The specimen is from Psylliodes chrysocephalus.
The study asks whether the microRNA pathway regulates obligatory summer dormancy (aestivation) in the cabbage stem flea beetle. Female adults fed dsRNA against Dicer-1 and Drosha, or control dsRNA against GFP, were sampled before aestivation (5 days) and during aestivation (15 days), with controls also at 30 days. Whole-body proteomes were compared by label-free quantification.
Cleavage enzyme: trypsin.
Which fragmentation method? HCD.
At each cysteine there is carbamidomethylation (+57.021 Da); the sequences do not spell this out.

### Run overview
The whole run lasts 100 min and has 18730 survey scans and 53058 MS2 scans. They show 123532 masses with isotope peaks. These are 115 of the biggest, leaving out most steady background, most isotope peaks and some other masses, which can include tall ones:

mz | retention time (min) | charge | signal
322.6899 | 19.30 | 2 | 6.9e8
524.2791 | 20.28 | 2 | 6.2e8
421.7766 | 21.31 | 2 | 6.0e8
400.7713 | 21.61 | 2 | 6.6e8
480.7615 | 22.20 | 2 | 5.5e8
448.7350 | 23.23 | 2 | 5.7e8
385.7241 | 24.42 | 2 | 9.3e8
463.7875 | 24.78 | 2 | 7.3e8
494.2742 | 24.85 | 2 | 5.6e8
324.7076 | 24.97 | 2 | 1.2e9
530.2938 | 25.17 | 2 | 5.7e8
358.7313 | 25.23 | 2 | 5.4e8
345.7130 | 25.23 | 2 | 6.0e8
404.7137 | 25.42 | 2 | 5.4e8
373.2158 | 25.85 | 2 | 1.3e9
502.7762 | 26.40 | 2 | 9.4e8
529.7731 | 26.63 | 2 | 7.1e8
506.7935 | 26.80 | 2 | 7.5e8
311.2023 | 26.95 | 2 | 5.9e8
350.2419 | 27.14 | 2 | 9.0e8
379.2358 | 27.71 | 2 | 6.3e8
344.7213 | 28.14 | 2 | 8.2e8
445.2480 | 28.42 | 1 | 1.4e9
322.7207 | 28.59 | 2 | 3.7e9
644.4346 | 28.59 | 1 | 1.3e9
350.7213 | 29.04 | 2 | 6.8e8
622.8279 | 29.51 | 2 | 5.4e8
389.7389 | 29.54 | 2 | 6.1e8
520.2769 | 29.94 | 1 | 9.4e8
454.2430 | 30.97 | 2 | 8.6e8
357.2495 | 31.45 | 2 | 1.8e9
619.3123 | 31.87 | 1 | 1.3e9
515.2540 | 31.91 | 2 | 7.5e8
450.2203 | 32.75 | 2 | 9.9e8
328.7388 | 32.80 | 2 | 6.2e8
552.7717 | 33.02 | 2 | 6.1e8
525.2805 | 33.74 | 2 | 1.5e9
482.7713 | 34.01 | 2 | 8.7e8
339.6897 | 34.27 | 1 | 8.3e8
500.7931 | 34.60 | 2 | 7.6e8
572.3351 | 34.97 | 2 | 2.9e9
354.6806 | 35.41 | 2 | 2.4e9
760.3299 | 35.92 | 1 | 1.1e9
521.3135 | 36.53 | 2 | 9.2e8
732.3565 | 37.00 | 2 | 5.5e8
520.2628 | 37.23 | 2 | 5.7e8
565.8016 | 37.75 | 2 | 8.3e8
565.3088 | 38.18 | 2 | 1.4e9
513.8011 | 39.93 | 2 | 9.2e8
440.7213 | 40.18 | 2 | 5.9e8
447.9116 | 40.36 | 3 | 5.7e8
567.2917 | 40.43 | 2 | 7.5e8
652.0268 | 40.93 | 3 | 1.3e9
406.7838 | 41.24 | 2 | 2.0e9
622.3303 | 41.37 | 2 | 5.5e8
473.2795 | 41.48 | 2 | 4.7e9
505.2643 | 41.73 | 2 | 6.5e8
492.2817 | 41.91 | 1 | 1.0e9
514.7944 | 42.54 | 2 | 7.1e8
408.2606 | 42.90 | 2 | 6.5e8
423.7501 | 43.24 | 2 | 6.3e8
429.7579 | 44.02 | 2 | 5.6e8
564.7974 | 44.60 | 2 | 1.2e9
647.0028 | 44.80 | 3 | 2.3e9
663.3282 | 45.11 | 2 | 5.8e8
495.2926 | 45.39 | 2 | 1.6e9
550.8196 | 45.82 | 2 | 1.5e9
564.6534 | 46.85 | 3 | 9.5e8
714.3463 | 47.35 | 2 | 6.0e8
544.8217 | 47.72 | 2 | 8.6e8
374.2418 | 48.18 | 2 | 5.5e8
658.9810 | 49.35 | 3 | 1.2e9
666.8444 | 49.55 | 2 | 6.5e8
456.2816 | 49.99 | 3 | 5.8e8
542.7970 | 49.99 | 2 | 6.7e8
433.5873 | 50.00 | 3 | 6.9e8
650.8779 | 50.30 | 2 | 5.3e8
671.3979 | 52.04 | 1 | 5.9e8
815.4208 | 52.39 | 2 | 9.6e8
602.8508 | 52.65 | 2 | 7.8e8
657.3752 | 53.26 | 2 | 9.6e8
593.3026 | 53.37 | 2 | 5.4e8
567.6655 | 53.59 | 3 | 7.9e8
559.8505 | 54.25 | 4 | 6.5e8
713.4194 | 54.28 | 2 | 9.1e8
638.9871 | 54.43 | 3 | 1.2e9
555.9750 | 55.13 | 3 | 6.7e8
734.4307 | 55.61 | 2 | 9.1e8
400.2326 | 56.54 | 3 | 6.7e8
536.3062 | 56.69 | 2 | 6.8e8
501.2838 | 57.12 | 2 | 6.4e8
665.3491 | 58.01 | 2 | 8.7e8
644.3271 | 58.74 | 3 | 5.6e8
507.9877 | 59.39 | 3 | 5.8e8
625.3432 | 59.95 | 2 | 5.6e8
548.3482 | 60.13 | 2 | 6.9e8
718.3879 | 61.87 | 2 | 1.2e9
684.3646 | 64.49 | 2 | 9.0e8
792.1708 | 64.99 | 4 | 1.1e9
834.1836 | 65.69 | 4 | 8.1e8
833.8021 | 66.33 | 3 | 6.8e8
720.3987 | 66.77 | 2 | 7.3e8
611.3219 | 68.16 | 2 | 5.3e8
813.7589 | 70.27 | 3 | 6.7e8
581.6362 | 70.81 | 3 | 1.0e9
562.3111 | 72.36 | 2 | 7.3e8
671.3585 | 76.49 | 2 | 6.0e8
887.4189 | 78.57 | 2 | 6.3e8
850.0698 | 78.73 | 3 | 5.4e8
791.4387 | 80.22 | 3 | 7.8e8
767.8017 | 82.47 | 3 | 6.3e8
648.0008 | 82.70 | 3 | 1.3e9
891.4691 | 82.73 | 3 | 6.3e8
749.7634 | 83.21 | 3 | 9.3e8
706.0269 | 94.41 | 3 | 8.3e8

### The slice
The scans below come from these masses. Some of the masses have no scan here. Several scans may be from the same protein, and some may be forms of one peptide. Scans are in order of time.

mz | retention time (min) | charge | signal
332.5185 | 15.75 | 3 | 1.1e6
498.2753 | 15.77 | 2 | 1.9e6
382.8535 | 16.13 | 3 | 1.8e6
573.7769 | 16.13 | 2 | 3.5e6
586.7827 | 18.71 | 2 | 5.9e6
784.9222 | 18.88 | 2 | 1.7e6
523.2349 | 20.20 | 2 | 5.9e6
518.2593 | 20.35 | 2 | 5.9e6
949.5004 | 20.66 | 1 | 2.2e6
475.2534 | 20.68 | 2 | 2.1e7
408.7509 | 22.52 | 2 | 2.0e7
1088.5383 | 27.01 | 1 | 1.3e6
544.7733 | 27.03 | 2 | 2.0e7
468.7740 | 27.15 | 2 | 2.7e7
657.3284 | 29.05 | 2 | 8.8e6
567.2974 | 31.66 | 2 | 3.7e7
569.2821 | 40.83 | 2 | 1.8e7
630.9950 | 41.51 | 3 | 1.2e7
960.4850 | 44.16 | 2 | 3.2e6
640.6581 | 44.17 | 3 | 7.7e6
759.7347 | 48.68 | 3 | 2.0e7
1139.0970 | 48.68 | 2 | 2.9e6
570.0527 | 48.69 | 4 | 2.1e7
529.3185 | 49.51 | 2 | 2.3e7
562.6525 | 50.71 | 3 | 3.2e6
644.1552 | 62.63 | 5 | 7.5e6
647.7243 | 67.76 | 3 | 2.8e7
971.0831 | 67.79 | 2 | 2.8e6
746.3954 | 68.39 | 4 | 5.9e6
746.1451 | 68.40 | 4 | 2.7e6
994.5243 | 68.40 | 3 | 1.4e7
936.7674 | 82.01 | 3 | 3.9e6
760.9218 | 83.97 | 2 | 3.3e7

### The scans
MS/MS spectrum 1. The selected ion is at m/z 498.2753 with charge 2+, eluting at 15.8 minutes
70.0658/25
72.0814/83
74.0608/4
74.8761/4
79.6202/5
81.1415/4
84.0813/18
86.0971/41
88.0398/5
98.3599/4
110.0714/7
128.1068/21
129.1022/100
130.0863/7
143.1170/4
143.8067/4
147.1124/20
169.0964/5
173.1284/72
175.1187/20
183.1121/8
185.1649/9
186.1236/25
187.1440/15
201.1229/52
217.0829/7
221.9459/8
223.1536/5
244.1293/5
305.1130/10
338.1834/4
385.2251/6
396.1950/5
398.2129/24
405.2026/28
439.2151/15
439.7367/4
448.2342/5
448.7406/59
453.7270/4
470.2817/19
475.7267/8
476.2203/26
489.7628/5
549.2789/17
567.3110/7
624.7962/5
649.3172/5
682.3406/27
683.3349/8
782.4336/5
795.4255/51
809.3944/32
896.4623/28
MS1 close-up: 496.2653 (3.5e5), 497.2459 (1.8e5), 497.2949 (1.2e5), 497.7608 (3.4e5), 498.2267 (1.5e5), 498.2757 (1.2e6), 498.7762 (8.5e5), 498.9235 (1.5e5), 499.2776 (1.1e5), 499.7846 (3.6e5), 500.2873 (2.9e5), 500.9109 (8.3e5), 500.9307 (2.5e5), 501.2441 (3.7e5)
Candidate: VTIDKYEK
Reliability: confident, 99%
Protein: non-specific serine/threonine protein kinase (PSYICH_LOCUS4557, A0A9P0CR31)
Explained peaks: 147.1124 (y1), 439.2151 (y3), 567.3110 (y4), 682.3406 (y5), 795.4255 (y6), 398.2129 (y6++), 896.4623 (y7), 448.7406 (y7++), 201.1229 (b2), 129.1022 (y1-H2O), 130.0863 (y1-NH3), 439.7367 (y7-H2O++), 183.1121 (b2-H2O), 173.1284 (a2), 489.7628 (precursor-NH3++), 244.1293 (int. DK), 72.0814 (immonium V), 74.0608 (immonium T), 84.0813 (immonium K-NH3), 86.0971 (immonium L/I), 88.0398 (immonium D)

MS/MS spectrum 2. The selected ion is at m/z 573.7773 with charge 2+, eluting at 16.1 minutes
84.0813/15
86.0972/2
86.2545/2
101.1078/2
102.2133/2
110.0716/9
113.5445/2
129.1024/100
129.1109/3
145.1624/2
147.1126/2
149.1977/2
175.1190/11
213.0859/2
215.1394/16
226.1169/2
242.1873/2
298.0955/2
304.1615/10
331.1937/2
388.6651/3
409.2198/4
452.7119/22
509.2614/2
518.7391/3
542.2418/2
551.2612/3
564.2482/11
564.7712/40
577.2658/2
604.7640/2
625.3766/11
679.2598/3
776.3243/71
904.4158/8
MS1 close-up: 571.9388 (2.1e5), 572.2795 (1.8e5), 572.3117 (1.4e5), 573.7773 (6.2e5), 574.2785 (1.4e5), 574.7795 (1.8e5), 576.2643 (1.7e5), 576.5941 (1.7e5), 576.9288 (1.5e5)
Candidate: EIKPDMEER
Reliability: confident, 98%
Protein: non-specific serine/threonine protein kinase (PSYICH_LOCUS4557, A0A9P0CR31)
Explained peaks: 175.1190 (y1), 304.1615 (y2), 564.2482 (y4), 679.2598 (y5), 776.3243 (y6), 388.6651 (y6++), 904.4158 (y7), 452.7119 (y7++), 509.2614 (y8++), 215.1394 (a2), 564.7712 (precursor-H2O++), 213.0859 (int. PD), 242.1873 (int. IK), 84.0813 (immonium K-NH3), 86.0972 (immonium L/I), 101.1078 (immonium K)

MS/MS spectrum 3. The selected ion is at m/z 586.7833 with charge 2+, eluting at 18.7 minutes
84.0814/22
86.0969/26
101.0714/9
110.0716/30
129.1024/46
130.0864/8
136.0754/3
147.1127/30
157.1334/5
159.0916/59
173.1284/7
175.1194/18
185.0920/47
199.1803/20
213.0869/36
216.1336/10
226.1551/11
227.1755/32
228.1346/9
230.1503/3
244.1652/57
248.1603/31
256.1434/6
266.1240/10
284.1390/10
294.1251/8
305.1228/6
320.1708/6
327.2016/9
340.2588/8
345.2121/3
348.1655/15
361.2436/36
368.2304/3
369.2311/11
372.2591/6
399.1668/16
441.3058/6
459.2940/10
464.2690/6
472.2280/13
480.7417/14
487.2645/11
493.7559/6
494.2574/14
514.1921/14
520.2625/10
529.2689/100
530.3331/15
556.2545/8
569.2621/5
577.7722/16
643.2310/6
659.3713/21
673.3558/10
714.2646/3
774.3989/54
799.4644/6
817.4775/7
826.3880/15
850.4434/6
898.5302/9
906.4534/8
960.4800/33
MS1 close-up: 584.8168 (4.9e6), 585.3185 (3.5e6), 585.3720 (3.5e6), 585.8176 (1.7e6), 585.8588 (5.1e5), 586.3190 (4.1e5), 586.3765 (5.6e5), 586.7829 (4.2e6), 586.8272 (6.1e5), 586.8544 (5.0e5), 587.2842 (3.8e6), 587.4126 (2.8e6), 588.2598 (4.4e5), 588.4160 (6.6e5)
Candidate: DPWDEASKPK
Reliability: confident, 99%
Protein: non-specific serine/threonine protein kinase (PSYICH_LOCUS4557, A0A9P0CR31)
Explained peaks: 147.1127 (y1), 244.1652 (y2), 372.2591 (y3), 459.2940 (y4), 530.3331 (y5), 659.3713 (y6), 774.3989 (y7), 960.4800 (y8), 480.7417 (y8++), 529.2689 (y9++), 213.0869 (b2), 399.1668 (b3), 514.1921 (b4), 643.2310 (b5), 714.2646 (b6), 129.1024 (y1-H2O), 130.0864 (y1-NH3), 226.1551 (y2-H2O), 472.2280 (y8-NH3++), 520.2625 (y9-H2O++), 185.0920 (a2), 577.7722 (precursor-H2O++), 216.1336 (int. SK), 256.1434 (int. PW-CO), 284.1390 (int. PW), 84.0814 (immonium K-NH3), 159.0916 (immonium W)

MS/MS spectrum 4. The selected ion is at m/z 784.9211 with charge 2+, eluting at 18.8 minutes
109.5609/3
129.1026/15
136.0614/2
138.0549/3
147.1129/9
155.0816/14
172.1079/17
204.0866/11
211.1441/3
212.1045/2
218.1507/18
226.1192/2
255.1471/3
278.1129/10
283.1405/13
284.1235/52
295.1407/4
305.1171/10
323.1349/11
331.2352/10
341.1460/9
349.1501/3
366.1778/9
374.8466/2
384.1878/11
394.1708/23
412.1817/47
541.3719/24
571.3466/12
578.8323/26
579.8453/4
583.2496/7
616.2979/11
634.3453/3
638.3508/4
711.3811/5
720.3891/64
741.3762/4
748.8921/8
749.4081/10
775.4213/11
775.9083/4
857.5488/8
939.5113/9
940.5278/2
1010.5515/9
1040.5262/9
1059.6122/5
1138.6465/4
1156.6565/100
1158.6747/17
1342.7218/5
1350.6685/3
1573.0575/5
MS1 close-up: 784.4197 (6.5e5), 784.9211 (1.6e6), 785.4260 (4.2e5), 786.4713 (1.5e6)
Candidate: AGPGEPSDSTKPIIAK at M+1
Reliability: confident, 99%
Protein: non-specific serine/threonine protein kinase (PSYICH_LOCUS4557, A0A9P0CR31)
Explained peaks: 147.1129 (y1), 218.1507 (y2), 331.2352 (y3), 541.3719 (y5), 857.5488 (y8), 1059.6122 (y10), 1156.6565 (y11), 578.8323 (y11++), 1342.7218 (y13), 720.3891 (y14++), 748.8921 (y15++), 226.1192 (b3), 283.1405 (b4), 412.1817 (b5), 129.1026 (y1-H2O), 1138.6465 (y11-H2O), 634.3453 (y12-H2O++), 394.1708 (b5-H2O), 255.1471 (a4), 384.1878 (a5), 775.4213 (precursor-H2O++), 775.9083 (precursor-NH3++), 155.0816 (int. GP), 211.1441 (int. PI), 212.1045 (int. GPG), 284.1235 (int. PGE), 341.1460 (int. GPGE), 616.2979 (int. PSDSTK)

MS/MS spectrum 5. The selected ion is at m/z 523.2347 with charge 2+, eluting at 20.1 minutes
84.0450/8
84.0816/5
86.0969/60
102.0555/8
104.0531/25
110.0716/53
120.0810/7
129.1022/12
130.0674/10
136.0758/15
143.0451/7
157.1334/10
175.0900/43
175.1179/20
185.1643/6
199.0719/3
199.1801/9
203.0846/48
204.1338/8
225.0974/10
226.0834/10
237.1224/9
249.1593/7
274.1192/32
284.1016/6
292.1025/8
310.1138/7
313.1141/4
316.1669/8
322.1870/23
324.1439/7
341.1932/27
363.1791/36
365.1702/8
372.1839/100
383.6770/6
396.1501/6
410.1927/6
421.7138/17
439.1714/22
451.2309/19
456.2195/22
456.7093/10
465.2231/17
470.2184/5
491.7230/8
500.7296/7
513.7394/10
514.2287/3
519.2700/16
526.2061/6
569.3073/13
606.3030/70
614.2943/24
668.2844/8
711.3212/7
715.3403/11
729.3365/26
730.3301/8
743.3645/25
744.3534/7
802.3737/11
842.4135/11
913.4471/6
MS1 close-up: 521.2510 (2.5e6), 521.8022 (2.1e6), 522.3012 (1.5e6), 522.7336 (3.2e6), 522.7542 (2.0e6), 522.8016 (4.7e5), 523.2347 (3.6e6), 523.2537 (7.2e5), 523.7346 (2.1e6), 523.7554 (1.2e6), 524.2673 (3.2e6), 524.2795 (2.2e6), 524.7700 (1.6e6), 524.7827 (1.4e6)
Candidate: ENSTYEFR
Reliability: probable, 90%
Protein: non-specific serine/threonine protein kinase (PSYICH_LOCUS4557, A0A9P0CR31)
Explained peaks: 175.1179 (y1), 322.1870 (y2), 451.2309 (y3), 614.2943 (y4), 715.3403 (y5), 802.3737 (y6), 226.0834 (b2-H2O), 313.1141 (b3-H2O), 102.0555 (a1), 514.2287 (precursor-H2O++), 84.0450 (immonium E-H2O), 120.0810 (immonium F), 136.0758 (immonium Y)

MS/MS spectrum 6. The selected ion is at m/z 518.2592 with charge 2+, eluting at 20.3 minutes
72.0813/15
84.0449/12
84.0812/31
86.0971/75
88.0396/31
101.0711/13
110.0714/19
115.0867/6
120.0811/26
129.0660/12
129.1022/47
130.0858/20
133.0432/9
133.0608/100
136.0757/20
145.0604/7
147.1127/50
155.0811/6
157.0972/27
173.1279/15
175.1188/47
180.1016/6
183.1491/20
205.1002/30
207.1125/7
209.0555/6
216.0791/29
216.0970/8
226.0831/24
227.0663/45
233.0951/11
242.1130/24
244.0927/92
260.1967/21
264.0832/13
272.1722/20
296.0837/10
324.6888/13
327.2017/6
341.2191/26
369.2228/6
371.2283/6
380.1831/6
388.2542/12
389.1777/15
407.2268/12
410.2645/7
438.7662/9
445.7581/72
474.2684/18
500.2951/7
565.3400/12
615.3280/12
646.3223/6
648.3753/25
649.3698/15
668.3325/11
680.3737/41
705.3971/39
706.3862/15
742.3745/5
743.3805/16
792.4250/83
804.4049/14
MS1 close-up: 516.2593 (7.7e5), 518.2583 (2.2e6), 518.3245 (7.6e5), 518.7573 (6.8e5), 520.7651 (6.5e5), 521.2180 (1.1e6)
Candidate: DQSGPYQIK
Reliability: confident, 99%
Protein: non-specific serine/threonine protein kinase (PSYICH_LOCUS4557, A0A9P0CR31)
Explained peaks: 147.1127 (y1), 260.1967 (y2), 388.2542 (y3), 648.3753 (y5), 324.6888 (y5++), 705.3971 (y6), 792.4250 (y7), 244.0927 (b2), 129.1022 (y1-H2O), 130.0858 (y1-NH3), 371.2283 (y3-NH3), 226.0831 (b2-H2O), 227.0663 (b2-NH3), 88.0396 (a1), 216.0970 (a2), 242.1130 (int. SGP), 84.0449 (immonium Q-NH3), 84.0812 (immonium K-NH3), 86.0971 (immonium L/I), 101.0711 (immonium Q), 136.0757 (immonium Y)

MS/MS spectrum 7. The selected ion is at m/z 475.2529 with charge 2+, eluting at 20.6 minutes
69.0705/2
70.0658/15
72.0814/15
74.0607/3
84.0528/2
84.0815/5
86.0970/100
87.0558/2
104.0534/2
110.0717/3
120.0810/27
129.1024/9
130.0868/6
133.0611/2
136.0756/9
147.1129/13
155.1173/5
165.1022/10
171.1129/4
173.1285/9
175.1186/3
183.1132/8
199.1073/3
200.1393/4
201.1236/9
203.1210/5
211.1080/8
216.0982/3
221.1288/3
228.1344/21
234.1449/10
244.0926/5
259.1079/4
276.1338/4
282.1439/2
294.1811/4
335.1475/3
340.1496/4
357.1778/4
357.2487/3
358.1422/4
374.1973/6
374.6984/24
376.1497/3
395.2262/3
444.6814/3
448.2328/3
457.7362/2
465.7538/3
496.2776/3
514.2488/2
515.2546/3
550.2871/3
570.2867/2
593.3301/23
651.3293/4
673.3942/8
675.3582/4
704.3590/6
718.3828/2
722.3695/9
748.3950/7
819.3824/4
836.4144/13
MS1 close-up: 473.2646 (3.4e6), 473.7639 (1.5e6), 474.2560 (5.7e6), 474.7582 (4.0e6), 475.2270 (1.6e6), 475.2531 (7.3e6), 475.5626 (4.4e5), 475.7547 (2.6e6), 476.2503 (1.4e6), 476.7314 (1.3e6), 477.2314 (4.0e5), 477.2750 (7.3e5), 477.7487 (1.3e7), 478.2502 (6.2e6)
Candidate: INEPTTFK
Reliability: confident, 99%
Protein: non-specific serine/threonine protein kinase (PSYICH_LOCUS4557, A0A9P0CR31)
Explained peaks: 147.1129 (y1), 294.1811 (y2), 395.2262 (y3), 496.2776 (y4), 593.3301 (y5), 722.3695 (y6), 836.4144 (y7), 228.1344 (b2), 357.1778 (b3), 129.1024 (y1-H2O), 130.0868 (y1-NH3), 704.3590 (y6-H2O), 819.3824 (y7-NH3), 211.1080 (b2-NH3), 340.1496 (b3-NH3), 200.1393 (a2), 171.1129 (int. PT-CO), 199.1073 (int. PT), 216.0982 (int. NE-CO), 244.0926 (int. NE), 70.0658 (immonium P), 74.0607 (immonium T), 84.0815 (immonium K-NH3), 86.0970 (immonium L/I), 87.0558 (immonium N), 120.0810 (immonium F)

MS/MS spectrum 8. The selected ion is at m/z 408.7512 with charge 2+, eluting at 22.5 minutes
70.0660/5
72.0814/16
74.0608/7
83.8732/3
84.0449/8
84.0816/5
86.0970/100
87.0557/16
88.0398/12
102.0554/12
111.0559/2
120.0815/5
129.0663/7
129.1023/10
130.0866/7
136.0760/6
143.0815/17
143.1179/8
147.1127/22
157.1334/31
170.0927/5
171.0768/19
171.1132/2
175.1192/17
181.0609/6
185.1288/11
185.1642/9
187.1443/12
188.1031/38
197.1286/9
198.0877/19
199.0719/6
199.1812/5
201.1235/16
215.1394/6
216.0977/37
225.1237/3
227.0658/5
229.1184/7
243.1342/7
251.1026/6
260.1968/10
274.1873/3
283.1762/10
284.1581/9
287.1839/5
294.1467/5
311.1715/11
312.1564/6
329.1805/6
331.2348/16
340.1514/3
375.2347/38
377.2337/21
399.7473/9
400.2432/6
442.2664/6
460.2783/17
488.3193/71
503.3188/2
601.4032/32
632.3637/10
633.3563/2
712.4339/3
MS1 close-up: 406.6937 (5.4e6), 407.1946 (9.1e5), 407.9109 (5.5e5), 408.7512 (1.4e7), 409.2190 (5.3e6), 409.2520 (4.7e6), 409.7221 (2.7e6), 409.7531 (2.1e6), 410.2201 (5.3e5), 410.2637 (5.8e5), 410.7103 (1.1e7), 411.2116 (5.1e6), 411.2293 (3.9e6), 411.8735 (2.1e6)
Candidate: NTIITVR
Reliability: likely, 80%
Protein: non-specific serine/threonine protein kinase (PSYICH_LOCUS4557, A0A9P0CR31), if the peptide is right
Explained peaks: 175.1192 (y1), 274.1873 (y2), 375.2347 (y3), 488.3193 (y4), 601.4032 (y5), 216.0977 (b2), 329.1805 (b3), 442.2664 (b4), 198.0877 (b2-H2O), 199.0719 (b2-NH3), 311.1715 (b3-H2O), 312.1564 (b3-NH3), 87.0557 (a1), 188.1031 (a2), 399.7473 (precursor-H2O++), 187.1443 (int. TI-CO), 197.1286 (int. TI-H2O), 201.1235 (int. TV), 215.1394 (int. TI), 72.0814 (immonium V), 74.0608 (immonium T), 86.0970 (immonium L/I)

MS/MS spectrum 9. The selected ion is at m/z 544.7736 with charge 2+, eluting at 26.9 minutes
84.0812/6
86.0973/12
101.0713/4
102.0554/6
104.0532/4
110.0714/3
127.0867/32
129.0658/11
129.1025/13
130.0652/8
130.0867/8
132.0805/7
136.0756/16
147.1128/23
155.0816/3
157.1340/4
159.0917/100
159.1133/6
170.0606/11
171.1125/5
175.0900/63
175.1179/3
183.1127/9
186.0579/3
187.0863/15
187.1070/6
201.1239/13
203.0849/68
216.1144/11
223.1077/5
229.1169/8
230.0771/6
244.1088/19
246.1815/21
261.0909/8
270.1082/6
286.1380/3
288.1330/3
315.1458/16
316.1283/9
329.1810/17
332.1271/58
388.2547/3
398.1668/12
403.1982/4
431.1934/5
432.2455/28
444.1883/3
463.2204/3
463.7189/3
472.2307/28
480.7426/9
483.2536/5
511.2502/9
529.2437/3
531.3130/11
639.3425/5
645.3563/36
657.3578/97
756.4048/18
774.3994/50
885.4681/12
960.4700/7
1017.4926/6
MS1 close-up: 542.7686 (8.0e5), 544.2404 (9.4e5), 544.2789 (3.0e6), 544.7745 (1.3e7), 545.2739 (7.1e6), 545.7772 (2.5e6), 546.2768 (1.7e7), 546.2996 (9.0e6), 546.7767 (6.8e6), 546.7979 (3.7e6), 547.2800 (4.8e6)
Candidate: AGWENVGEVK
Reliability: confident, 99%
Protein: non-specific serine/threonine protein kinase (PSYICH_LOCUS4557, A0A9P0CR31)
Explained peaks: 147.1128 (y1), 246.1815 (y2), 432.2455 (y4), 531.3130 (y5), 645.3563 (y6), 774.3994 (y7), 960.4700 (y8), 480.7426 (y8++), 1017.4926 (y9), 129.0658 (b2), 315.1458 (b3), 444.1883 (b4), 129.1025 (y1-H2O), 130.0867 (y1-NH3), 472.2307 (y8-NH3++), 101.0713 (a2), 286.1380 (int. VGE), 529.2437 (int. WENV), 84.0812 (immonium K-NH3), 102.0554 (immonium E), 159.0917 (immonium W)

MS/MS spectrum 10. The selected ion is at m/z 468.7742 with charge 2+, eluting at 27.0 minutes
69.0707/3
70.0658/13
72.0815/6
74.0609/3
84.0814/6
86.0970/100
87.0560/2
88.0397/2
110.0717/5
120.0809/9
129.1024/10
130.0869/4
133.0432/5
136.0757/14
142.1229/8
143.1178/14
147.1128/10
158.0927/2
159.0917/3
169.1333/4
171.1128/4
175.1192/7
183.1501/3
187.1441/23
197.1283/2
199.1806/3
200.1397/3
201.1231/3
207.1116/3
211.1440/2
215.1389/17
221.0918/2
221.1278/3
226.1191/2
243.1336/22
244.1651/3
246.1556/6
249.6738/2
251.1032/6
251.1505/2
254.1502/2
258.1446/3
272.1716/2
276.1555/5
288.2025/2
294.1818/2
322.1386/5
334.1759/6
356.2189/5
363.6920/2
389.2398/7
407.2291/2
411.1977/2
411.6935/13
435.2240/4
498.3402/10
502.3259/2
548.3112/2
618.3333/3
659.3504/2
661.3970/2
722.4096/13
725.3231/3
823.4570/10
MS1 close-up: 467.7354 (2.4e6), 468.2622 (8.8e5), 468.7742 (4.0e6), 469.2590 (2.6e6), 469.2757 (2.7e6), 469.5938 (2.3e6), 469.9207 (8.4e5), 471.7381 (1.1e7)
Candidate: ITGYIIEK
Reliability: possible, 50%
Alternatives: LTGYILEK (possible, 50%)
These differ only by I and L, which have the same mass.
Protein: non-specific serine/threonine protein kinase (PSYICH_LOCUS4557, A0A9P0CR31)
Explained peaks for the first candidate: 147.1128 (y1), 276.1555 (y2), 389.2398 (y3), 502.3259 (y4), 722.4096 (y6), 823.4570 (y7), 215.1389 (b2), 435.2240 (b4), 548.3112 (b5), 661.3970 (b6), 129.1024 (y1-H2O), 130.0869 (y1-NH3), 258.1446 (y2-H2O), 197.1283 (b2-H2O), 254.1502 (b3-H2O), 187.1441 (a2), 244.1651 (a3), 407.2291 (a4), 221.0918 (int. GY), 243.1336 (int. IE), 322.1386 (int. TGY), 334.1759 (int. GYI), 356.2189 (int. IIE), 74.0609 (immonium T), 84.0814 (immonium K-NH3), 86.0970 (immonium L/I), 136.0757 (immonium Y)

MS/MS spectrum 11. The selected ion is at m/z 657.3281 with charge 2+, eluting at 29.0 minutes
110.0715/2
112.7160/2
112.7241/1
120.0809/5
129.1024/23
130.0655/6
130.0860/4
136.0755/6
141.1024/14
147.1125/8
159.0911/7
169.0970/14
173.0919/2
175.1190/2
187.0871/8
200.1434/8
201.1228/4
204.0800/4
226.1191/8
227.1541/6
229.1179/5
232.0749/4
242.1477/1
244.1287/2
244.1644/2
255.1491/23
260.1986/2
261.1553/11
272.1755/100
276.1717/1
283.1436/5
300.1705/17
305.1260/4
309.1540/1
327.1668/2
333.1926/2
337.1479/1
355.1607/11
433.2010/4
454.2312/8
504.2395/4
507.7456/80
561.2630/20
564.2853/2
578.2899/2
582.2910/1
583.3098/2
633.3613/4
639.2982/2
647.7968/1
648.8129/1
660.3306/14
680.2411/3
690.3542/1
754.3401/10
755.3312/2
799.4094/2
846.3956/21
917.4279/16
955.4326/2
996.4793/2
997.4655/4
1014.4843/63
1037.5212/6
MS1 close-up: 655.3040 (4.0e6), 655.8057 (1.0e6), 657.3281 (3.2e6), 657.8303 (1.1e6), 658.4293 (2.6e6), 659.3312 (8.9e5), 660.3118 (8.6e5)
Candidate: WIPAGEVGAGDNK
Reliability: confident, 99%
Protein: non-specific serine/threonine protein kinase (PSYICH_LOCUS4557, A0A9P0CR31)
Explained peaks: 147.1125 (y1), 261.1553 (y2), 433.2010 (y4), 504.2395 (y5), 561.2630 (y6), 660.3306 (y7), 846.3956 (y9), 917.4279 (y10), 1014.4843 (y11), 507.7456 (y11++), 564.2853 (y12++), 300.1705 (b2), 129.1024 (y1-H2O), 130.0860 (y1-NH3), 244.1287 (y2-NH3), 996.4793 (y11-H2O), 997.4655 (y11-NH3), 272.1755 (a2), 648.8129 (precursor-NH3++), 141.1024 (int. PA-CO), 169.0970 (int. PA), 201.1228 (int. EV-CO), 226.1191 (int. PAG), 229.1179 (int. EV), 355.1607 (int. PAGE), 454.2312 (int. PAGEV), 159.0911 (immonium W)

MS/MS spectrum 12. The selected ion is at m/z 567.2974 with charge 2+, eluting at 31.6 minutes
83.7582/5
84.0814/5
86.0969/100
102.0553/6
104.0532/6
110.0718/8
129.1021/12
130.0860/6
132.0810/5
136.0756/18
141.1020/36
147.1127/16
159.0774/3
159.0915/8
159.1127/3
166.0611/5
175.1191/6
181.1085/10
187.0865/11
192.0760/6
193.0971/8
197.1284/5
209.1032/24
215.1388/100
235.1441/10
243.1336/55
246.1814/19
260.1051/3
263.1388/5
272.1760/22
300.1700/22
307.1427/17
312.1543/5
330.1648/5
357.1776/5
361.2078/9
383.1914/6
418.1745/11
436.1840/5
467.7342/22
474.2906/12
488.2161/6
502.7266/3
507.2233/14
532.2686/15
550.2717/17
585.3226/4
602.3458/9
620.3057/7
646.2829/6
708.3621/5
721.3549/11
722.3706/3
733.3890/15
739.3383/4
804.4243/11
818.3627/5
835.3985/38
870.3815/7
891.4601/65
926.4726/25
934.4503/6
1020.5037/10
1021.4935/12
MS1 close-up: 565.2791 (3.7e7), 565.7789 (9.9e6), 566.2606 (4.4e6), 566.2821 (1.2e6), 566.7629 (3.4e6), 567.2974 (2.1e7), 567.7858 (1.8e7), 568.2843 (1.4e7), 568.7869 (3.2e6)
Candidate: LESAMQLDVK
Reliability: confident, 99%
Protein: non-specific serine/threonine protein kinase (PSYICH_LOCUS4557, A0A9P0CR31)
Explained peaks: 147.1127 (y1), 246.1814 (y2), 361.2078 (y3), 474.2906 (y4), 602.3458 (y5), 733.3890 (y6), 804.4243 (y7), 891.4601 (y8), 1020.5037 (y9), 243.1336 (b2), 330.1648 (b3), 129.1021 (y1-H2O), 130.0860 (y1-NH3), 585.3226 (y5-NH3), 312.1543 (b3-H2O), 383.1914 (b4-H2O), 215.1388 (a2), 159.0774 (int. SA), 260.1051 (int. MQ), 357.1776 (int. QLD), 418.1745 (int. SAMQ), 488.2161 (int. MQLD), 84.0814 (immonium K-NH3), 86.0969 (immonium L/I), 102.0553 (immonium E), 104.0532 (immonium M)
Probable co-eluting peptide: LWNTLAECK, 2+, precursor 567.78. Ions: 300.1700 (b2), 307.1427 (y2), 436.1840 (y3), 507.2233 (y4), 620.3057 (y5), 721.3549 (y6), 835.3985 (y7)

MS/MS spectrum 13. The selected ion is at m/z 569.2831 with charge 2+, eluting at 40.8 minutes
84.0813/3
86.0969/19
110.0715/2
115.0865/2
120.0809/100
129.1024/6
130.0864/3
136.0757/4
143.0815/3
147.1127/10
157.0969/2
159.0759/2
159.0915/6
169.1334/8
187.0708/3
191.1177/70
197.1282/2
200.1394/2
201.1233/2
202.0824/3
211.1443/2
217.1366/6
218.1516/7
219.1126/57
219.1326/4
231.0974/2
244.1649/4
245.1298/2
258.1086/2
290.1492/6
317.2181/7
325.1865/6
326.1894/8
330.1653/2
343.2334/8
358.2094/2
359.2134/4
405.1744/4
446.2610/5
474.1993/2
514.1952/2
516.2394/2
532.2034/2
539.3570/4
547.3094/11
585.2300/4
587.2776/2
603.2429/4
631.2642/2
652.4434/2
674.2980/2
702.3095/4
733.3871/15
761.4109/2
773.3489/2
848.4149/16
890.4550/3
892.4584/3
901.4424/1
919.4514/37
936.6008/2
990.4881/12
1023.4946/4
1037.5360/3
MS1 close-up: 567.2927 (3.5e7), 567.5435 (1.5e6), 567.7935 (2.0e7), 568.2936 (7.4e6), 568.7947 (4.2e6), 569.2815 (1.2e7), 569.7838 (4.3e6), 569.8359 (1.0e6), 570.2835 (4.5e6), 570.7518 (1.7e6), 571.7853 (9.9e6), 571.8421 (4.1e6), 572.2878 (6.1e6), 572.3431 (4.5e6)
Candidate: FAADWTEVAK
Reliability: confident, 99%
Protein: non-specific serine/threonine protein kinase (PSYICH_LOCUS4557, A0A9P0CR31)
Explained peaks: 147.1127 (y1), 218.1516 (y2), 317.2181 (y3), 446.2610 (y4), 547.3094 (y5), 733.3871 (y6), 848.4149 (y7), 919.4514 (y8), 990.4881 (y9), 219.1126 (b2), 290.1492 (b3), 405.1744 (b4), 129.1024 (y1-H2O), 130.0864 (y1-NH3), 200.1394 (y2-H2O), 201.1233 (y2-NH3), 901.4424 (y8-H2O), 674.2980 (b6-H2O), 191.1177 (a2), 115.0865 (int. AA-CO), 143.0815 (int. AA), 159.0759 (int. AD-CO), 187.0708 (int. AD), 231.0974 (int. TE), 258.1086 (int. AAD), 330.1653 (int. TEV), 474.1993 (int. ADWT), 532.2034 (int. DWTE), 84.0813 (immonium K-NH3), 120.0809 (immonium F), 159.0915 (immonium W)

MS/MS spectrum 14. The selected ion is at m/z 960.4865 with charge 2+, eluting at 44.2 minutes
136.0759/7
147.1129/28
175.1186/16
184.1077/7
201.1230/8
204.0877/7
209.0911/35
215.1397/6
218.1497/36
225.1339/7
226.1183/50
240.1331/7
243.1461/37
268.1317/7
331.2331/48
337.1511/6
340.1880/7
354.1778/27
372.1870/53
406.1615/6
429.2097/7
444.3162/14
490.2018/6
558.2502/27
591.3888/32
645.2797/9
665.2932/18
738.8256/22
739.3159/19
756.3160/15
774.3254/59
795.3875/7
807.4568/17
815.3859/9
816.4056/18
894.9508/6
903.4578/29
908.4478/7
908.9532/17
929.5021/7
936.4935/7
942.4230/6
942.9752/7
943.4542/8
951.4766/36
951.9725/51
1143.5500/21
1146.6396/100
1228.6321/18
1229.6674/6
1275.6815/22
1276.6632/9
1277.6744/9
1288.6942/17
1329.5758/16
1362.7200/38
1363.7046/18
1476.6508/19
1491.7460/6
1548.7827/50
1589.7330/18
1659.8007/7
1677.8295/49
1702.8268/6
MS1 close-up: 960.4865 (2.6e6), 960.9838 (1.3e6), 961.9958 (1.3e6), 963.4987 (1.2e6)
Candidate: NKEGESEPLETDFILAK
Reliability: confident, 99%
Protein: non-specific serine/threonine protein kinase (PSYICH_LOCUS4557, A0A9P0CR31)
Explained peaks: 147.1129 (y1), 218.1497 (y2), 331.2331 (y3), 444.3162 (y4), 591.3888 (y5), 807.4568 (y7), 936.4935 (y8), 1146.6396 (y10), 1275.6815 (y11), 1362.7200 (y12), 1491.7460 (y13), 1548.7827 (y14), 1677.8295 (y15), 903.4578 (y16++), 243.1461 (b2), 372.1870 (b3), 429.2097 (b4), 558.2502 (b5), 645.2797 (b6), 774.3254 (b7), 1329.5758 (b12), 665.2932 (b12++), 1476.6508 (b13), 738.8256 (b13++), 1589.7330 (b14), 1702.8268 (b15), 201.1230 (y2-NH3), 1659.8007 (y15-H2O), 894.9508 (y16-NH3++), 225.1339 (b2-H2O), 226.1183 (b2-NH3), 354.1778 (b3-H2O), 756.3160 (b7-H2O), 951.4766 (precursor-H2O++), 951.9725 (precursor-NH3++), 340.1880 (int. EPL)

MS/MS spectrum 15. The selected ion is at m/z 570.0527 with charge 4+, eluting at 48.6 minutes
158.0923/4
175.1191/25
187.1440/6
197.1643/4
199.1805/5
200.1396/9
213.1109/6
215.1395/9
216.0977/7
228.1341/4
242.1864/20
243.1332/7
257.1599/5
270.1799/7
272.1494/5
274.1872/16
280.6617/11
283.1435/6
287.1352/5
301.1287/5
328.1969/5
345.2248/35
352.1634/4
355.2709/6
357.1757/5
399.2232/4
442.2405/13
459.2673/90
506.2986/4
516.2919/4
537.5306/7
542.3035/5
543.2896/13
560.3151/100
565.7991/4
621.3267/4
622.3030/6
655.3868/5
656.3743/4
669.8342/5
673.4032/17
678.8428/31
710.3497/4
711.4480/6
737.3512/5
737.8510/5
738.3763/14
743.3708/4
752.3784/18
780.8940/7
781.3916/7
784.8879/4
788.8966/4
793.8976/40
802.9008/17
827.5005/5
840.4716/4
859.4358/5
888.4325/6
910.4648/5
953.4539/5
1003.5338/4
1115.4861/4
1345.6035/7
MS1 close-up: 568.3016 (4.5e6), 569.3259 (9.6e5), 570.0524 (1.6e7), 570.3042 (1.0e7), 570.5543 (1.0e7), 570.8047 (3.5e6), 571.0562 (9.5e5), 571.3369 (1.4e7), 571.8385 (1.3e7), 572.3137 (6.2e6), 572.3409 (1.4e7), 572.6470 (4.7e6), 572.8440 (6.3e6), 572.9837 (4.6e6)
Candidate: IKIENLEYHTDFTLTNAVR
Reliability: confident, 99%
Protein: non-specific serine/threonine protein kinase (PSYICH_LOCUS4557, A0A9P0CR31)
Explained peaks: 175.1191 (y1), 274.1872 (y2), 345.2248 (y3), 459.2673 (y4), 560.3151 (y5), 280.6617 (y5++), 673.4032 (y6), 242.1864 (b2), 355.2709 (b3), 621.3267 (b10++), 678.8428 (b11++), 752.3784 (b12++), 802.9008 (b13++), 859.4358 (b14++), 158.0923 (y1-NH3), 257.1599 (y2-NH3), 328.1969 (y3-NH3), 442.2405 (y4-NH3), 542.3035 (y5-H2O), 543.2896 (y5-NH3), 272.1494 (y5-NH3++), 655.3868 (y6-H2O), 656.3743 (y6-NH3), 710.3497 (y12-H2O++), 888.4325 (y15-H2O++), 953.4539 (y16-NH3++), 669.8342 (b11-H2O++), 743.3708 (b12-H2O++), 793.8976 (b13-H2O++), 565.7991 (precursor-NH3++++), 187.1440 (int. TL-CO), 200.1396 (int. NL-CO), 215.1395 (int. TL), 216.0977 (int. TN), 228.1341 (int. NL), 243.1332 (int. IE), 287.1352 (int. TNA), 301.1287 (int. YH), 357.1757 (int. IEN)

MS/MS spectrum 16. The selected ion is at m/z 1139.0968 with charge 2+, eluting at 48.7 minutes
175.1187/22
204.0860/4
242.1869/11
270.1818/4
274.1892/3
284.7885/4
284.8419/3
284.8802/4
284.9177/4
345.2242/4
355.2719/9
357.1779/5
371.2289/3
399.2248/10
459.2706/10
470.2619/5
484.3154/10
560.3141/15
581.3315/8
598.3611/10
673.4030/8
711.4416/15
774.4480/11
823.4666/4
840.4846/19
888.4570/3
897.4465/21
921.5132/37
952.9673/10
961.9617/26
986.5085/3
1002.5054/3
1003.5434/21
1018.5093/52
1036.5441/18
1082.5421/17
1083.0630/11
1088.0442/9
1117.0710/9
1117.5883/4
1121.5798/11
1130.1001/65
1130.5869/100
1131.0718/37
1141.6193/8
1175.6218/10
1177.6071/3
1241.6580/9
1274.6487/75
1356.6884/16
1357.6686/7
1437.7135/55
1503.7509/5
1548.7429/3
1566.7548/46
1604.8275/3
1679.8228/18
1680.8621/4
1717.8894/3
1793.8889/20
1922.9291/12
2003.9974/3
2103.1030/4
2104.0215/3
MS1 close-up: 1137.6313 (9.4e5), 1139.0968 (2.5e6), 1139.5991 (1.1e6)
Same neutral mass as scan 15, in a different charge state and at about the same time. The peaks in common include scan 15's b2, b3, y1, y2, y3, y4, y5 and y6.
Candidate: IKIENLEYHTDFTLTNAVR
Reliability: confident, 99%
Protein: non-specific serine/threonine protein kinase (PSYICH_LOCUS4557, A0A9P0CR31)
Explained peaks: 175.1187 (y1), 274.1892 (y2), 345.2242 (y3), 459.2706 (y4), 560.3141 (y5), 673.4030 (y6), 774.4480 (y7), 921.5132 (y8), 1036.5441 (y9), 1274.6487 (y11), 1437.7135 (y12), 1566.7548 (y13), 1679.8228 (y14), 1793.8889 (y15), 897.4465 (y15++), 1922.9291 (y16), 961.9617 (y16++), 1018.5093 (y17++), 1082.5421 (y18++), 242.1869 (b2), 355.2719 (b3), 484.3154 (b4), 598.3611 (b5), 711.4416 (b6), 840.4846 (b7), 1003.5434 (b8), 1241.6580 (b10), 1356.6884 (b11), 1503.7509 (b12), 1604.8275 (b13), 1717.8894 (b14), 2003.9974 (b17), 1002.5054 (b17++), 2103.1030 (b18), 1548.7429 (y13-H2O), 952.9673 (y16-H2O++), 581.3315 (b5-NH3), 823.4666 (b7-NH3), 986.5085 (b8-NH3), 1130.1001 (precursor-H2O++), 1130.5869 (precursor-NH3++), 357.1779 (int. IEN), 371.2289 (int. KIE), 470.2619 (int. IENL)

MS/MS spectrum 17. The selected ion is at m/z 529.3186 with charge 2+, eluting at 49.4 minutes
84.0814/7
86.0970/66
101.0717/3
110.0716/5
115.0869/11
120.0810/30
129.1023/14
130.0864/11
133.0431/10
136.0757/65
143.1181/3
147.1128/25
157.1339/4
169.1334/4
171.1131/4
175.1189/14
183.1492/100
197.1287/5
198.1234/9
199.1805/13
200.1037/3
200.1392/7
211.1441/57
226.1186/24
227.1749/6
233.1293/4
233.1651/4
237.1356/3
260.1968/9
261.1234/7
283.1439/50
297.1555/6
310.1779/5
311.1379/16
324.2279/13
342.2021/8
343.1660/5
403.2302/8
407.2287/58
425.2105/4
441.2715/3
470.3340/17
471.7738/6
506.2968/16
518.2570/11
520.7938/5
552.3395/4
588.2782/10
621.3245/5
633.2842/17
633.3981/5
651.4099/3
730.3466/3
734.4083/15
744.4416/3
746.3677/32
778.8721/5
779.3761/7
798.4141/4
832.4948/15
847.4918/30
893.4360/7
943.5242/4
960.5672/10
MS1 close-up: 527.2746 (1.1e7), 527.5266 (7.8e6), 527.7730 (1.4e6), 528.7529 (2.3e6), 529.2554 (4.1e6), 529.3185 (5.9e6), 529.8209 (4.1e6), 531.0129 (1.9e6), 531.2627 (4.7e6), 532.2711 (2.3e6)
Candidate: PIILDVPYK
Reliability: confident, 99%
Protein: non-specific serine/threonine protein kinase (PSYICH_LOCUS4557, A0A9P0CR31)
Explained peaks: 147.1128 (y1), 310.1779 (y2), 407.2287 (y3), 506.2968 (y4), 621.3245 (y5), 734.4083 (y6), 847.4918 (y7), 960.5672 (y8), 211.1441 (b2), 324.2279 (b3), 552.3395 (b5), 651.4099 (b6), 129.1023 (y1-H2O), 130.0864 (y1-NH3), 633.3981 (b6-H2O), 183.1492 (a2), 169.1334 (int. VP-CO), 197.1287 (int. VP), 199.1805 (int. II-CO), 227.1749 (int. II), 233.1293 (int. PY-CO), 261.1234 (int. PY), 342.2021 (int. ILD), 441.2715 (int. ILDV), 84.0814 (immonium K-NH3), 86.0970 (immonium L/I), 136.0757 (immonium Y)

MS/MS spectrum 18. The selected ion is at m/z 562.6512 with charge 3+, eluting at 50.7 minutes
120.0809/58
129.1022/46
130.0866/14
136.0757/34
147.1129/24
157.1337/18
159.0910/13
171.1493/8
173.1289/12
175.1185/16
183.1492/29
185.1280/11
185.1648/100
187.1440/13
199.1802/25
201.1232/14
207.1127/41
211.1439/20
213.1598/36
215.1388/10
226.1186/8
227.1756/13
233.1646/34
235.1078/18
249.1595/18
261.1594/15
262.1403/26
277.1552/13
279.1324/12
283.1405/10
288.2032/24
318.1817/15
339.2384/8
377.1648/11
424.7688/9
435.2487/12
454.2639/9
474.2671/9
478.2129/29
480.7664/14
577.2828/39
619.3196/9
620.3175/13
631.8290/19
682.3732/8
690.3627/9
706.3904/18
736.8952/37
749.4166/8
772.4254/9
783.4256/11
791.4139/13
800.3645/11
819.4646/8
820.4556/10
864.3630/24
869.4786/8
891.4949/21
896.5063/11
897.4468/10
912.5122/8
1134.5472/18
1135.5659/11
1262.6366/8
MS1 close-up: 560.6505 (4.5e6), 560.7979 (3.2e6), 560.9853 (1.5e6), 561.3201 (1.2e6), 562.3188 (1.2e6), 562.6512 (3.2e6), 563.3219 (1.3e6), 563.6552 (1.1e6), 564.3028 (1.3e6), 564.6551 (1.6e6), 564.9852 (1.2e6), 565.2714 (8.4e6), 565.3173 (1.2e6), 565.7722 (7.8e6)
Candidate: VLPLKDVETIVTDDK at M+1
Reliability: confident, 99%
Protein: non-specific serine/threonine protein kinase (PSYICH_LOCUS4557, A0A9P0CR31)
Explained peaks: 147.1129 (y1), 262.1403 (y2), 377.1648 (y3), 478.2129 (y4), 577.2828 (y5), 690.3627 (y6), 791.4139 (y7), 1134.5472 (y10), 1262.6366 (y11), 631.8290 (y11++), 736.8952 (y13++), 213.1598 (b2), 129.1022 (y1-H2O), 130.0866 (y1-NH3), 185.1648 (a2), 339.2384 (int. PLK), 454.2639 (int. PLKD), 682.3732 (int. PLKDVE)

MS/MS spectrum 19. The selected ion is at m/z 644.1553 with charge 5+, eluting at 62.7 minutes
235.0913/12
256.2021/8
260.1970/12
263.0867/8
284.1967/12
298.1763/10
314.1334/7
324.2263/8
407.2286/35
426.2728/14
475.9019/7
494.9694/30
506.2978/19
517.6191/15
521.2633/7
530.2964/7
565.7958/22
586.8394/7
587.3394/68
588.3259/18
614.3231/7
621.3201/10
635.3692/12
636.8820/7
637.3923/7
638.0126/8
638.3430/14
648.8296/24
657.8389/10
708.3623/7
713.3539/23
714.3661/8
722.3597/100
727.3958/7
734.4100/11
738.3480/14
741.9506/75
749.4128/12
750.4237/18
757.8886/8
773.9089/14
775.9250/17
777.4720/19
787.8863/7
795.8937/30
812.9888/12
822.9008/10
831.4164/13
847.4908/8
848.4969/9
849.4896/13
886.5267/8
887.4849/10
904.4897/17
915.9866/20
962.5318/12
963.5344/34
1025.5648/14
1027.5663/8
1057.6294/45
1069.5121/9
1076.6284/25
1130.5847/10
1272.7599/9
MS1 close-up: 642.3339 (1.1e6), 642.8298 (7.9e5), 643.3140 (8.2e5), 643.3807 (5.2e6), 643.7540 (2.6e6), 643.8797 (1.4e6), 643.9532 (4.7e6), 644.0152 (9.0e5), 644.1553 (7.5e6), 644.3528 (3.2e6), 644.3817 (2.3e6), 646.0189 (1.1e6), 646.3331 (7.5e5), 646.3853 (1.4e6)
Candidate: KGESKPQIDFPSEFAAPISKPIILDVPYK at M+2
Reliability: confident, 99%
Protein: non-specific serine/threonine protein kinase (PSYICH_LOCUS4557, A0A9P0CR31)
Explained peaks: 407.2286 (y3), 506.2978 (y4), 621.3201 (y5), 734.4100 (y6), 847.4908 (y7), 1057.6294 (y9), 1272.7599 (y11), 636.8820 (y11++), 741.9506 (y13++), 494.9694 (y13+++), 777.4720 (y14++), 812.9888 (y15++), 886.5267 (y16++), 530.2964 (b5), 1130.5847 (b10), 565.7958 (b10++), 614.3231 (b11++), 657.8389 (b12++), 722.3597 (b13++), 795.8937 (b14++), 831.4164 (b15++), 648.8296 (b12-H2O++), 713.3539 (b13-H2O++), 822.9008 (b15-NH3++), 298.1763 (int. PIS), 314.1334 (int. PSE), 324.2263 (int. PII), 426.2728 (int. PISK), 848.4969 (y7 isotope)

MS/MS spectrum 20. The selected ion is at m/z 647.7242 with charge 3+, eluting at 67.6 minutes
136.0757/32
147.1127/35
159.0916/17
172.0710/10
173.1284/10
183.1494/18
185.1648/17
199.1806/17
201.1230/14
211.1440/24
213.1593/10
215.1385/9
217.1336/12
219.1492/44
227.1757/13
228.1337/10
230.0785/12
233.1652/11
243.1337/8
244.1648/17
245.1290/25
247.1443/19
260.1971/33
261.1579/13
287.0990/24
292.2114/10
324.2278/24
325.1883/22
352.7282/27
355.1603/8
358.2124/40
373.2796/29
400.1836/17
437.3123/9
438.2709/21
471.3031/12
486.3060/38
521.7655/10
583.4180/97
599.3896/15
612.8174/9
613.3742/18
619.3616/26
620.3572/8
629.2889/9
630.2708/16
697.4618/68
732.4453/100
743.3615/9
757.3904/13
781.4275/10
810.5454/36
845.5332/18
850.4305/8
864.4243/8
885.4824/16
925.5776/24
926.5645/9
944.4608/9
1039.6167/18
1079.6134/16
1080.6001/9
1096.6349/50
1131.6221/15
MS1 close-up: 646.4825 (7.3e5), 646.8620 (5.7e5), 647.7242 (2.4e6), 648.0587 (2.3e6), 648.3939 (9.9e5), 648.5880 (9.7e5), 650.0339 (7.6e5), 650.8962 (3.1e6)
Candidate: FVKPFIIGNDLNPIIIK
Reliability: confident, 99%
Protein: non-specific serine/threonine protein kinase (PSYICH_LOCUS4557, A0A9P0CR31)
Explained peaks: 147.1127 (y1), 260.1971 (y2), 373.2796 (y3), 583.4180 (y5), 292.2114 (y5++), 697.4618 (y6), 810.5454 (y7), 925.5776 (y8), 1039.6167 (y9), 1096.6349 (y10), 247.1443 (b2), 619.3616 (b5), 732.4453 (b6), 845.5332 (b7), 1131.6221 (b10), 1079.6134 (y10-NH3), 358.2124 (b3-NH3), 228.1337 (b4-NH3++), 219.1492 (a2), 172.0710 (int. GN), 183.1494 (int. PI-CO), 199.1806 (int. II-CO), 211.1440 (int. PI), 217.1336 (int. PF-CO), 227.1757 (int. II), 230.0785 (int. ND), 233.1652 (int. FI-CO), 245.1290 (int. PF), 261.1579 (int. FI), 287.0990 (int. GND), 324.2278 (int. PII), 325.1883 (int. LNP), 400.1836 (int. IGND), 437.3123 (int. PIII), 438.2709 (int. LNPI), 486.3060 (int. KPFI)

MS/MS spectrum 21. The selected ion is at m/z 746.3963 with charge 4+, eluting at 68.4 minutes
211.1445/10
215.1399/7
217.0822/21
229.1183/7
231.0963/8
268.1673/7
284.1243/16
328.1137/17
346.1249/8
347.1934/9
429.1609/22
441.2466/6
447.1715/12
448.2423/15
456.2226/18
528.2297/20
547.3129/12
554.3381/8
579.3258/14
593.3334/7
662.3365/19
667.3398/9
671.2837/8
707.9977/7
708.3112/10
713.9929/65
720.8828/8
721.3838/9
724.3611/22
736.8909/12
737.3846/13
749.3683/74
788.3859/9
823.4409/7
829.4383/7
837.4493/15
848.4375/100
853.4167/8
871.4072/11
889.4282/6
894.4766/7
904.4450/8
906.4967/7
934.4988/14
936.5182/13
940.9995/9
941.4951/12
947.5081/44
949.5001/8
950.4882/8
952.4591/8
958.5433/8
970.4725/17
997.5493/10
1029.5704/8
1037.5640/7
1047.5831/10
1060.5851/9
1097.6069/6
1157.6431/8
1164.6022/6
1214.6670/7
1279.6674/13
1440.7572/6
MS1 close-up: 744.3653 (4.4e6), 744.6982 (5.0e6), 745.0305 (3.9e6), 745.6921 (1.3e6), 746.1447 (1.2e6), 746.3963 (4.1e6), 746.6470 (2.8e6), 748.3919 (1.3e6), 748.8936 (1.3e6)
Candidate: DTETVELTVLGKPSAPEGPLVVSDVTAEK at M+1
Reliability: confident, 99%
Protein: non-specific serine/threonine protein kinase (PSYICH_LOCUS4557, A0A9P0CR31)
Explained peaks: 347.1934 (y3), 448.2423 (y4), 547.3129 (y5), 662.3365 (y6), 749.3683 (y7), 848.4375 (y8), 947.5081 (y9), 1060.5851 (y10), 1157.6431 (y11), 579.3258 (y11++), 1214.6670 (y12), 1440.7572 (y14), 720.8828 (y14++), 940.9995 (y19++), 997.5493 (y20++), 1097.6069 (y22++), 217.0822 (b2), 346.1249 (b3), 447.1715 (b4), 889.4282 (b8), 328.1137 (b3-H2O), 429.1609 (b4-H2O), 528.2297 (b5-H2O), 871.4072 (b8-H2O), 970.4725 (b9-H2O), 904.4450 (b18-NH3++), 211.1445 (int. PL), 215.1399 (int. LT), 229.1183 (int. VE), 231.0963 (int. TE), 268.1673 (int. GPL), 284.1243 (int. PEG), 593.3334 (int. PEGPLV), 721.3838 (y14++ isotope), 941.4951 (y19++ isotope)

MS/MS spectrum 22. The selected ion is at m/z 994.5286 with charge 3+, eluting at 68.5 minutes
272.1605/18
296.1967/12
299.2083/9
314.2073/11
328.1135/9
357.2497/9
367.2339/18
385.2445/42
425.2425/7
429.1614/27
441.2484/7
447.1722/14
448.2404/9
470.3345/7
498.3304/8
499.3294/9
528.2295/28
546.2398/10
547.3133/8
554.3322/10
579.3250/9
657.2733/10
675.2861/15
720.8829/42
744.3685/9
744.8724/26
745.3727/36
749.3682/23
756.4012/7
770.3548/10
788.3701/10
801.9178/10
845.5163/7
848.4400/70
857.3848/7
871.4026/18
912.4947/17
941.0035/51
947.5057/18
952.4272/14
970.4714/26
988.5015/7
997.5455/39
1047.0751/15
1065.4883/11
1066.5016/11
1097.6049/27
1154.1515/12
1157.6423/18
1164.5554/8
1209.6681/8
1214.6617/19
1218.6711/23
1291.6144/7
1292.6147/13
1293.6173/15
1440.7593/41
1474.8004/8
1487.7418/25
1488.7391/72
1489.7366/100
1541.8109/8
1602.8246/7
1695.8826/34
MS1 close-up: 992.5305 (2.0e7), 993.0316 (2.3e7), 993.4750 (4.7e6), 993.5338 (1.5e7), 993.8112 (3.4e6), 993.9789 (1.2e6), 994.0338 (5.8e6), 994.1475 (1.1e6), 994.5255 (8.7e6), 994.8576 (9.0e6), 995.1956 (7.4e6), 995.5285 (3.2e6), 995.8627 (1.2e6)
Candidate: DTETVELTVLGKPSAPEGPLVVSDVTAEK
Reliability: confident, 99%
Protein: non-specific serine/threonine protein kinase (PSYICH_LOCUS4557, A0A9P0CR31)
Explained peaks: 448.2404 (y4), 547.3133 (y5), 749.3682 (y7), 848.4400 (y8), 947.5057 (y9), 1157.6423 (y11), 579.3250 (y11++), 1214.6617 (y12), 1440.7593 (y14), 720.8829 (y14++), 756.4012 (y15++), 1695.8826 (y17), 912.4947 (y18++), 941.0035 (y19++), 997.5455 (y20++), 1047.0751 (y21++), 1097.6049 (y22++), 1154.1515 (y23++), 1218.6711 (y24++), 447.1722 (b4), 546.2398 (b5), 675.2861 (b6), 788.3701 (b7), 1541.8109 (b15), 1209.6681 (y24-H2O++), 328.1135 (b3-H2O), 429.1614 (b4-H2O), 528.2295 (b5-H2O), 657.2733 (b6-H2O), 770.3548 (b7-H2O), 871.4026 (b8-H2O), 970.4714 (b9-H2O), 272.1605 (int. VTA), 296.1967 (int. LTV-H2O), 299.2083 (int. LGK), 314.2073 (int. LTV), 367.2339 (int. GPLV)

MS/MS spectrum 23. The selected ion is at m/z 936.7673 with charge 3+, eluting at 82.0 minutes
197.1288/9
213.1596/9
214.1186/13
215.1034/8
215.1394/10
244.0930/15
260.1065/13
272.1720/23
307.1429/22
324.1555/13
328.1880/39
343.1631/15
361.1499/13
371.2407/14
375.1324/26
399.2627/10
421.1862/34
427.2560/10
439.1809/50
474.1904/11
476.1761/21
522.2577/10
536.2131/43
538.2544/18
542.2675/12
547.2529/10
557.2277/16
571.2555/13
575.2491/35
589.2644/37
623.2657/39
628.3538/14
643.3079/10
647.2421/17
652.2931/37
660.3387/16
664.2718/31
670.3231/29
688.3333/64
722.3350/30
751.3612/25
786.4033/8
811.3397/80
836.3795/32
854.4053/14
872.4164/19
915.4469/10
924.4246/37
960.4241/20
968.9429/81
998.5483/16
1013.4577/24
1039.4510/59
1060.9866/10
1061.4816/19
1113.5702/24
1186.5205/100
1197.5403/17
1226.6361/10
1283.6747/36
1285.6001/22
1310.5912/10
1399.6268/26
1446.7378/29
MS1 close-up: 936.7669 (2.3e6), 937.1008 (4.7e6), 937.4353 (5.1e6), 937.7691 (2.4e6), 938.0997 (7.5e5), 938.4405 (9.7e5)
Candidate: ITMQDVPSPPEDVNVFDIFQDNCK
Reliability: confident, 99%
Protein: non-specific serine/threonine protein kinase (PSYICH_LOCUS4557, A0A9P0CR31)
Explained peaks: 307.1429 (y2), 421.1862 (y3), 536.2131 (y4), 664.2718 (y5), 811.3397 (y6), 924.4246 (y7), 1039.4510 (y8), 1186.5205 (y9), 1399.6268 (y11), 968.9429 (y16++), 1060.9866 (y18++), 215.1394 (b2), 589.2644 (b5), 688.3333 (b6), 872.4164 (b8), 1310.5912 (b12), 647.2421 (y5-NH3), 960.4241 (y16-NH3++), 197.1288 (b2-H2O), 571.2555 (b5-H2O), 670.3231 (b6-H2O), 854.4053 (b8-H2O), 660.3387 (a6), 214.1186 (int. VN), 215.1034 (int. DV), 244.0930 (int. QD), 260.1065 (int. MQ), 324.1555 (int. PPE), 343.1631 (int. QDV), 375.1324 (int. MQD), 439.1809 (int. PPED), 538.2544 (int. PPEDV), 623.2657 (int. PSPPED), 652.2931 (int. PPEDVN), 1061.4816 (y18++ isotope)

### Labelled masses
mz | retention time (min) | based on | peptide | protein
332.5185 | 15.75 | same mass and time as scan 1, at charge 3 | VTIDKYEK | non-specific serine/threonine protein kinase (A0A9P0CR31)
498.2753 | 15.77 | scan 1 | VTIDKYEK | non-specific serine/threonine protein kinase (A0A9P0CR31)
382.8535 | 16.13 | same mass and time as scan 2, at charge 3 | EIKPDMEER | non-specific serine/threonine protein kinase (A0A9P0CR31)
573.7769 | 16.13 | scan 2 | EIKPDMEER | non-specific serine/threonine protein kinase (A0A9P0CR31)
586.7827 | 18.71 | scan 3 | DPWDEASKPK | non-specific serine/threonine protein kinase (A0A9P0CR31)
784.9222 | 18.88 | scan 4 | AGPGEPSDSTKPIIAK at M+1 | non-specific serine/threonine protein kinase (A0A9P0CR31)
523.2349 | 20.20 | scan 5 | ENSTYEFR | non-specific serine/threonine protein kinase (A0A9P0CR31)
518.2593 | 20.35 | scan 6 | DQSGPYQIK | non-specific serine/threonine protein kinase (A0A9P0CR31)
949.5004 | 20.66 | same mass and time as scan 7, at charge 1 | INEPTTFK | non-specific serine/threonine protein kinase (A0A9P0CR31)
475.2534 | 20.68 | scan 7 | INEPTTFK | non-specific serine/threonine protein kinase (A0A9P0CR31)
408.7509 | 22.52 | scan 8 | NTIITVR (uncertain) | non-specific serine/threonine protein kinase (A0A9P0CR31), if the peptide is right
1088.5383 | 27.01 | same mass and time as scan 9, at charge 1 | AGWENVGEVK | non-specific serine/threonine protein kinase (A0A9P0CR31)
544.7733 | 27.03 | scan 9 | AGWENVGEVK | non-specific serine/threonine protein kinase (A0A9P0CR31)
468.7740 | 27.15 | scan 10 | ITGYIIEK (I or L uncertain) | non-specific serine/threonine protein kinase (A0A9P0CR31)
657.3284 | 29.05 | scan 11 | WIPAGEVGAGDNK | non-specific serine/threonine protein kinase (A0A9P0CR31)
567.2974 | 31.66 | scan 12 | LESAMQLDVK | non-specific serine/threonine protein kinase (A0A9P0CR31)
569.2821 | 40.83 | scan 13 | FAADWTEVAK | non-specific serine/threonine protein kinase (A0A9P0CR31)
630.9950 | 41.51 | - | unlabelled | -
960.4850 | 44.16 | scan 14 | NKEGESEPLETDFILAK | non-specific serine/threonine protein kinase (A0A9P0CR31)
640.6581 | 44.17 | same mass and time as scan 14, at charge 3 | NKEGESEPLETDFILAK | non-specific serine/threonine protein kinase (A0A9P0CR31)
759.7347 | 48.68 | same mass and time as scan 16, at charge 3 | IKIENLEYHTDFTLTNAVR | non-specific serine/threonine protein kinase (A0A9P0CR31)
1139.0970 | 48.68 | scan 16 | IKIENLEYHTDFTLTNAVR | non-specific serine/threonine protein kinase (A0A9P0CR31)
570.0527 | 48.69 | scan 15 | IKIENLEYHTDFTLTNAVR | non-specific serine/threonine protein kinase (A0A9P0CR31)
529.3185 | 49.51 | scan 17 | PIILDVPYK | non-specific serine/threonine protein kinase (A0A9P0CR31)
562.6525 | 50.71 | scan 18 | VLPLKDVETIVTDDK at M+1 | non-specific serine/threonine protein kinase (A0A9P0CR31)
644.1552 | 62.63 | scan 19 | KGESKPQIDFPSEFAAPISKPIILDVPYK at M+2 | non-specific serine/threonine protein kinase (A0A9P0CR31)
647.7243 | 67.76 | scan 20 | FVKPFIIGNDLNPIIIK | non-specific serine/threonine protein kinase (A0A9P0CR31)
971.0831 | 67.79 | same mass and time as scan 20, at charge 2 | FVKPFIIGNDLNPIIIK | non-specific serine/threonine protein kinase (A0A9P0CR31)
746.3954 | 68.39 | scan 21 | DTETVELTVLGKPSAPEGPLVVSDVTAEK at M+1 | non-specific serine/threonine protein kinase (A0A9P0CR31)
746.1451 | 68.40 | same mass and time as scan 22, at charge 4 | DTETVELTVLGKPSAPEGPLVVSDVTAEK | non-specific serine/threonine protein kinase (A0A9P0CR31)
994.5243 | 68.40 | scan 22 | DTETVELTVLGKPSAPEGPLVVSDVTAEK | non-specific serine/threonine protein kinase (A0A9P0CR31)
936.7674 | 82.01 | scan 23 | ITMQDVPSPPEDVNVFDIFQDNCK | non-specific serine/threonine protein kinase (A0A9P0CR31)
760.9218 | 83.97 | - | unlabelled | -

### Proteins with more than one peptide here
- Scans 1, 2, 3, 4, 5, 6, 7, 9, 10, 11, 12, 13, 14, 15, 16, 17, 18, 19, 20, 21, 22 and 23: 20 peptides of non-specific serine/threonine protein kinase (PSYICH_LOCUS4557, A0A9P0CR31). These scans cover residues 1954-1992, 2011-2025, 2036-2044, 2058-2081, 2109-2126, 2162-2171, 2233-2240, 2247-2262, 2265-2281, 2308-2324, 2395-2402, 2410-2422, 2442-2458, 2506-2515, 2613-2631 and 2648-2676 of its 8904 residues. Scan 8 may belong here too.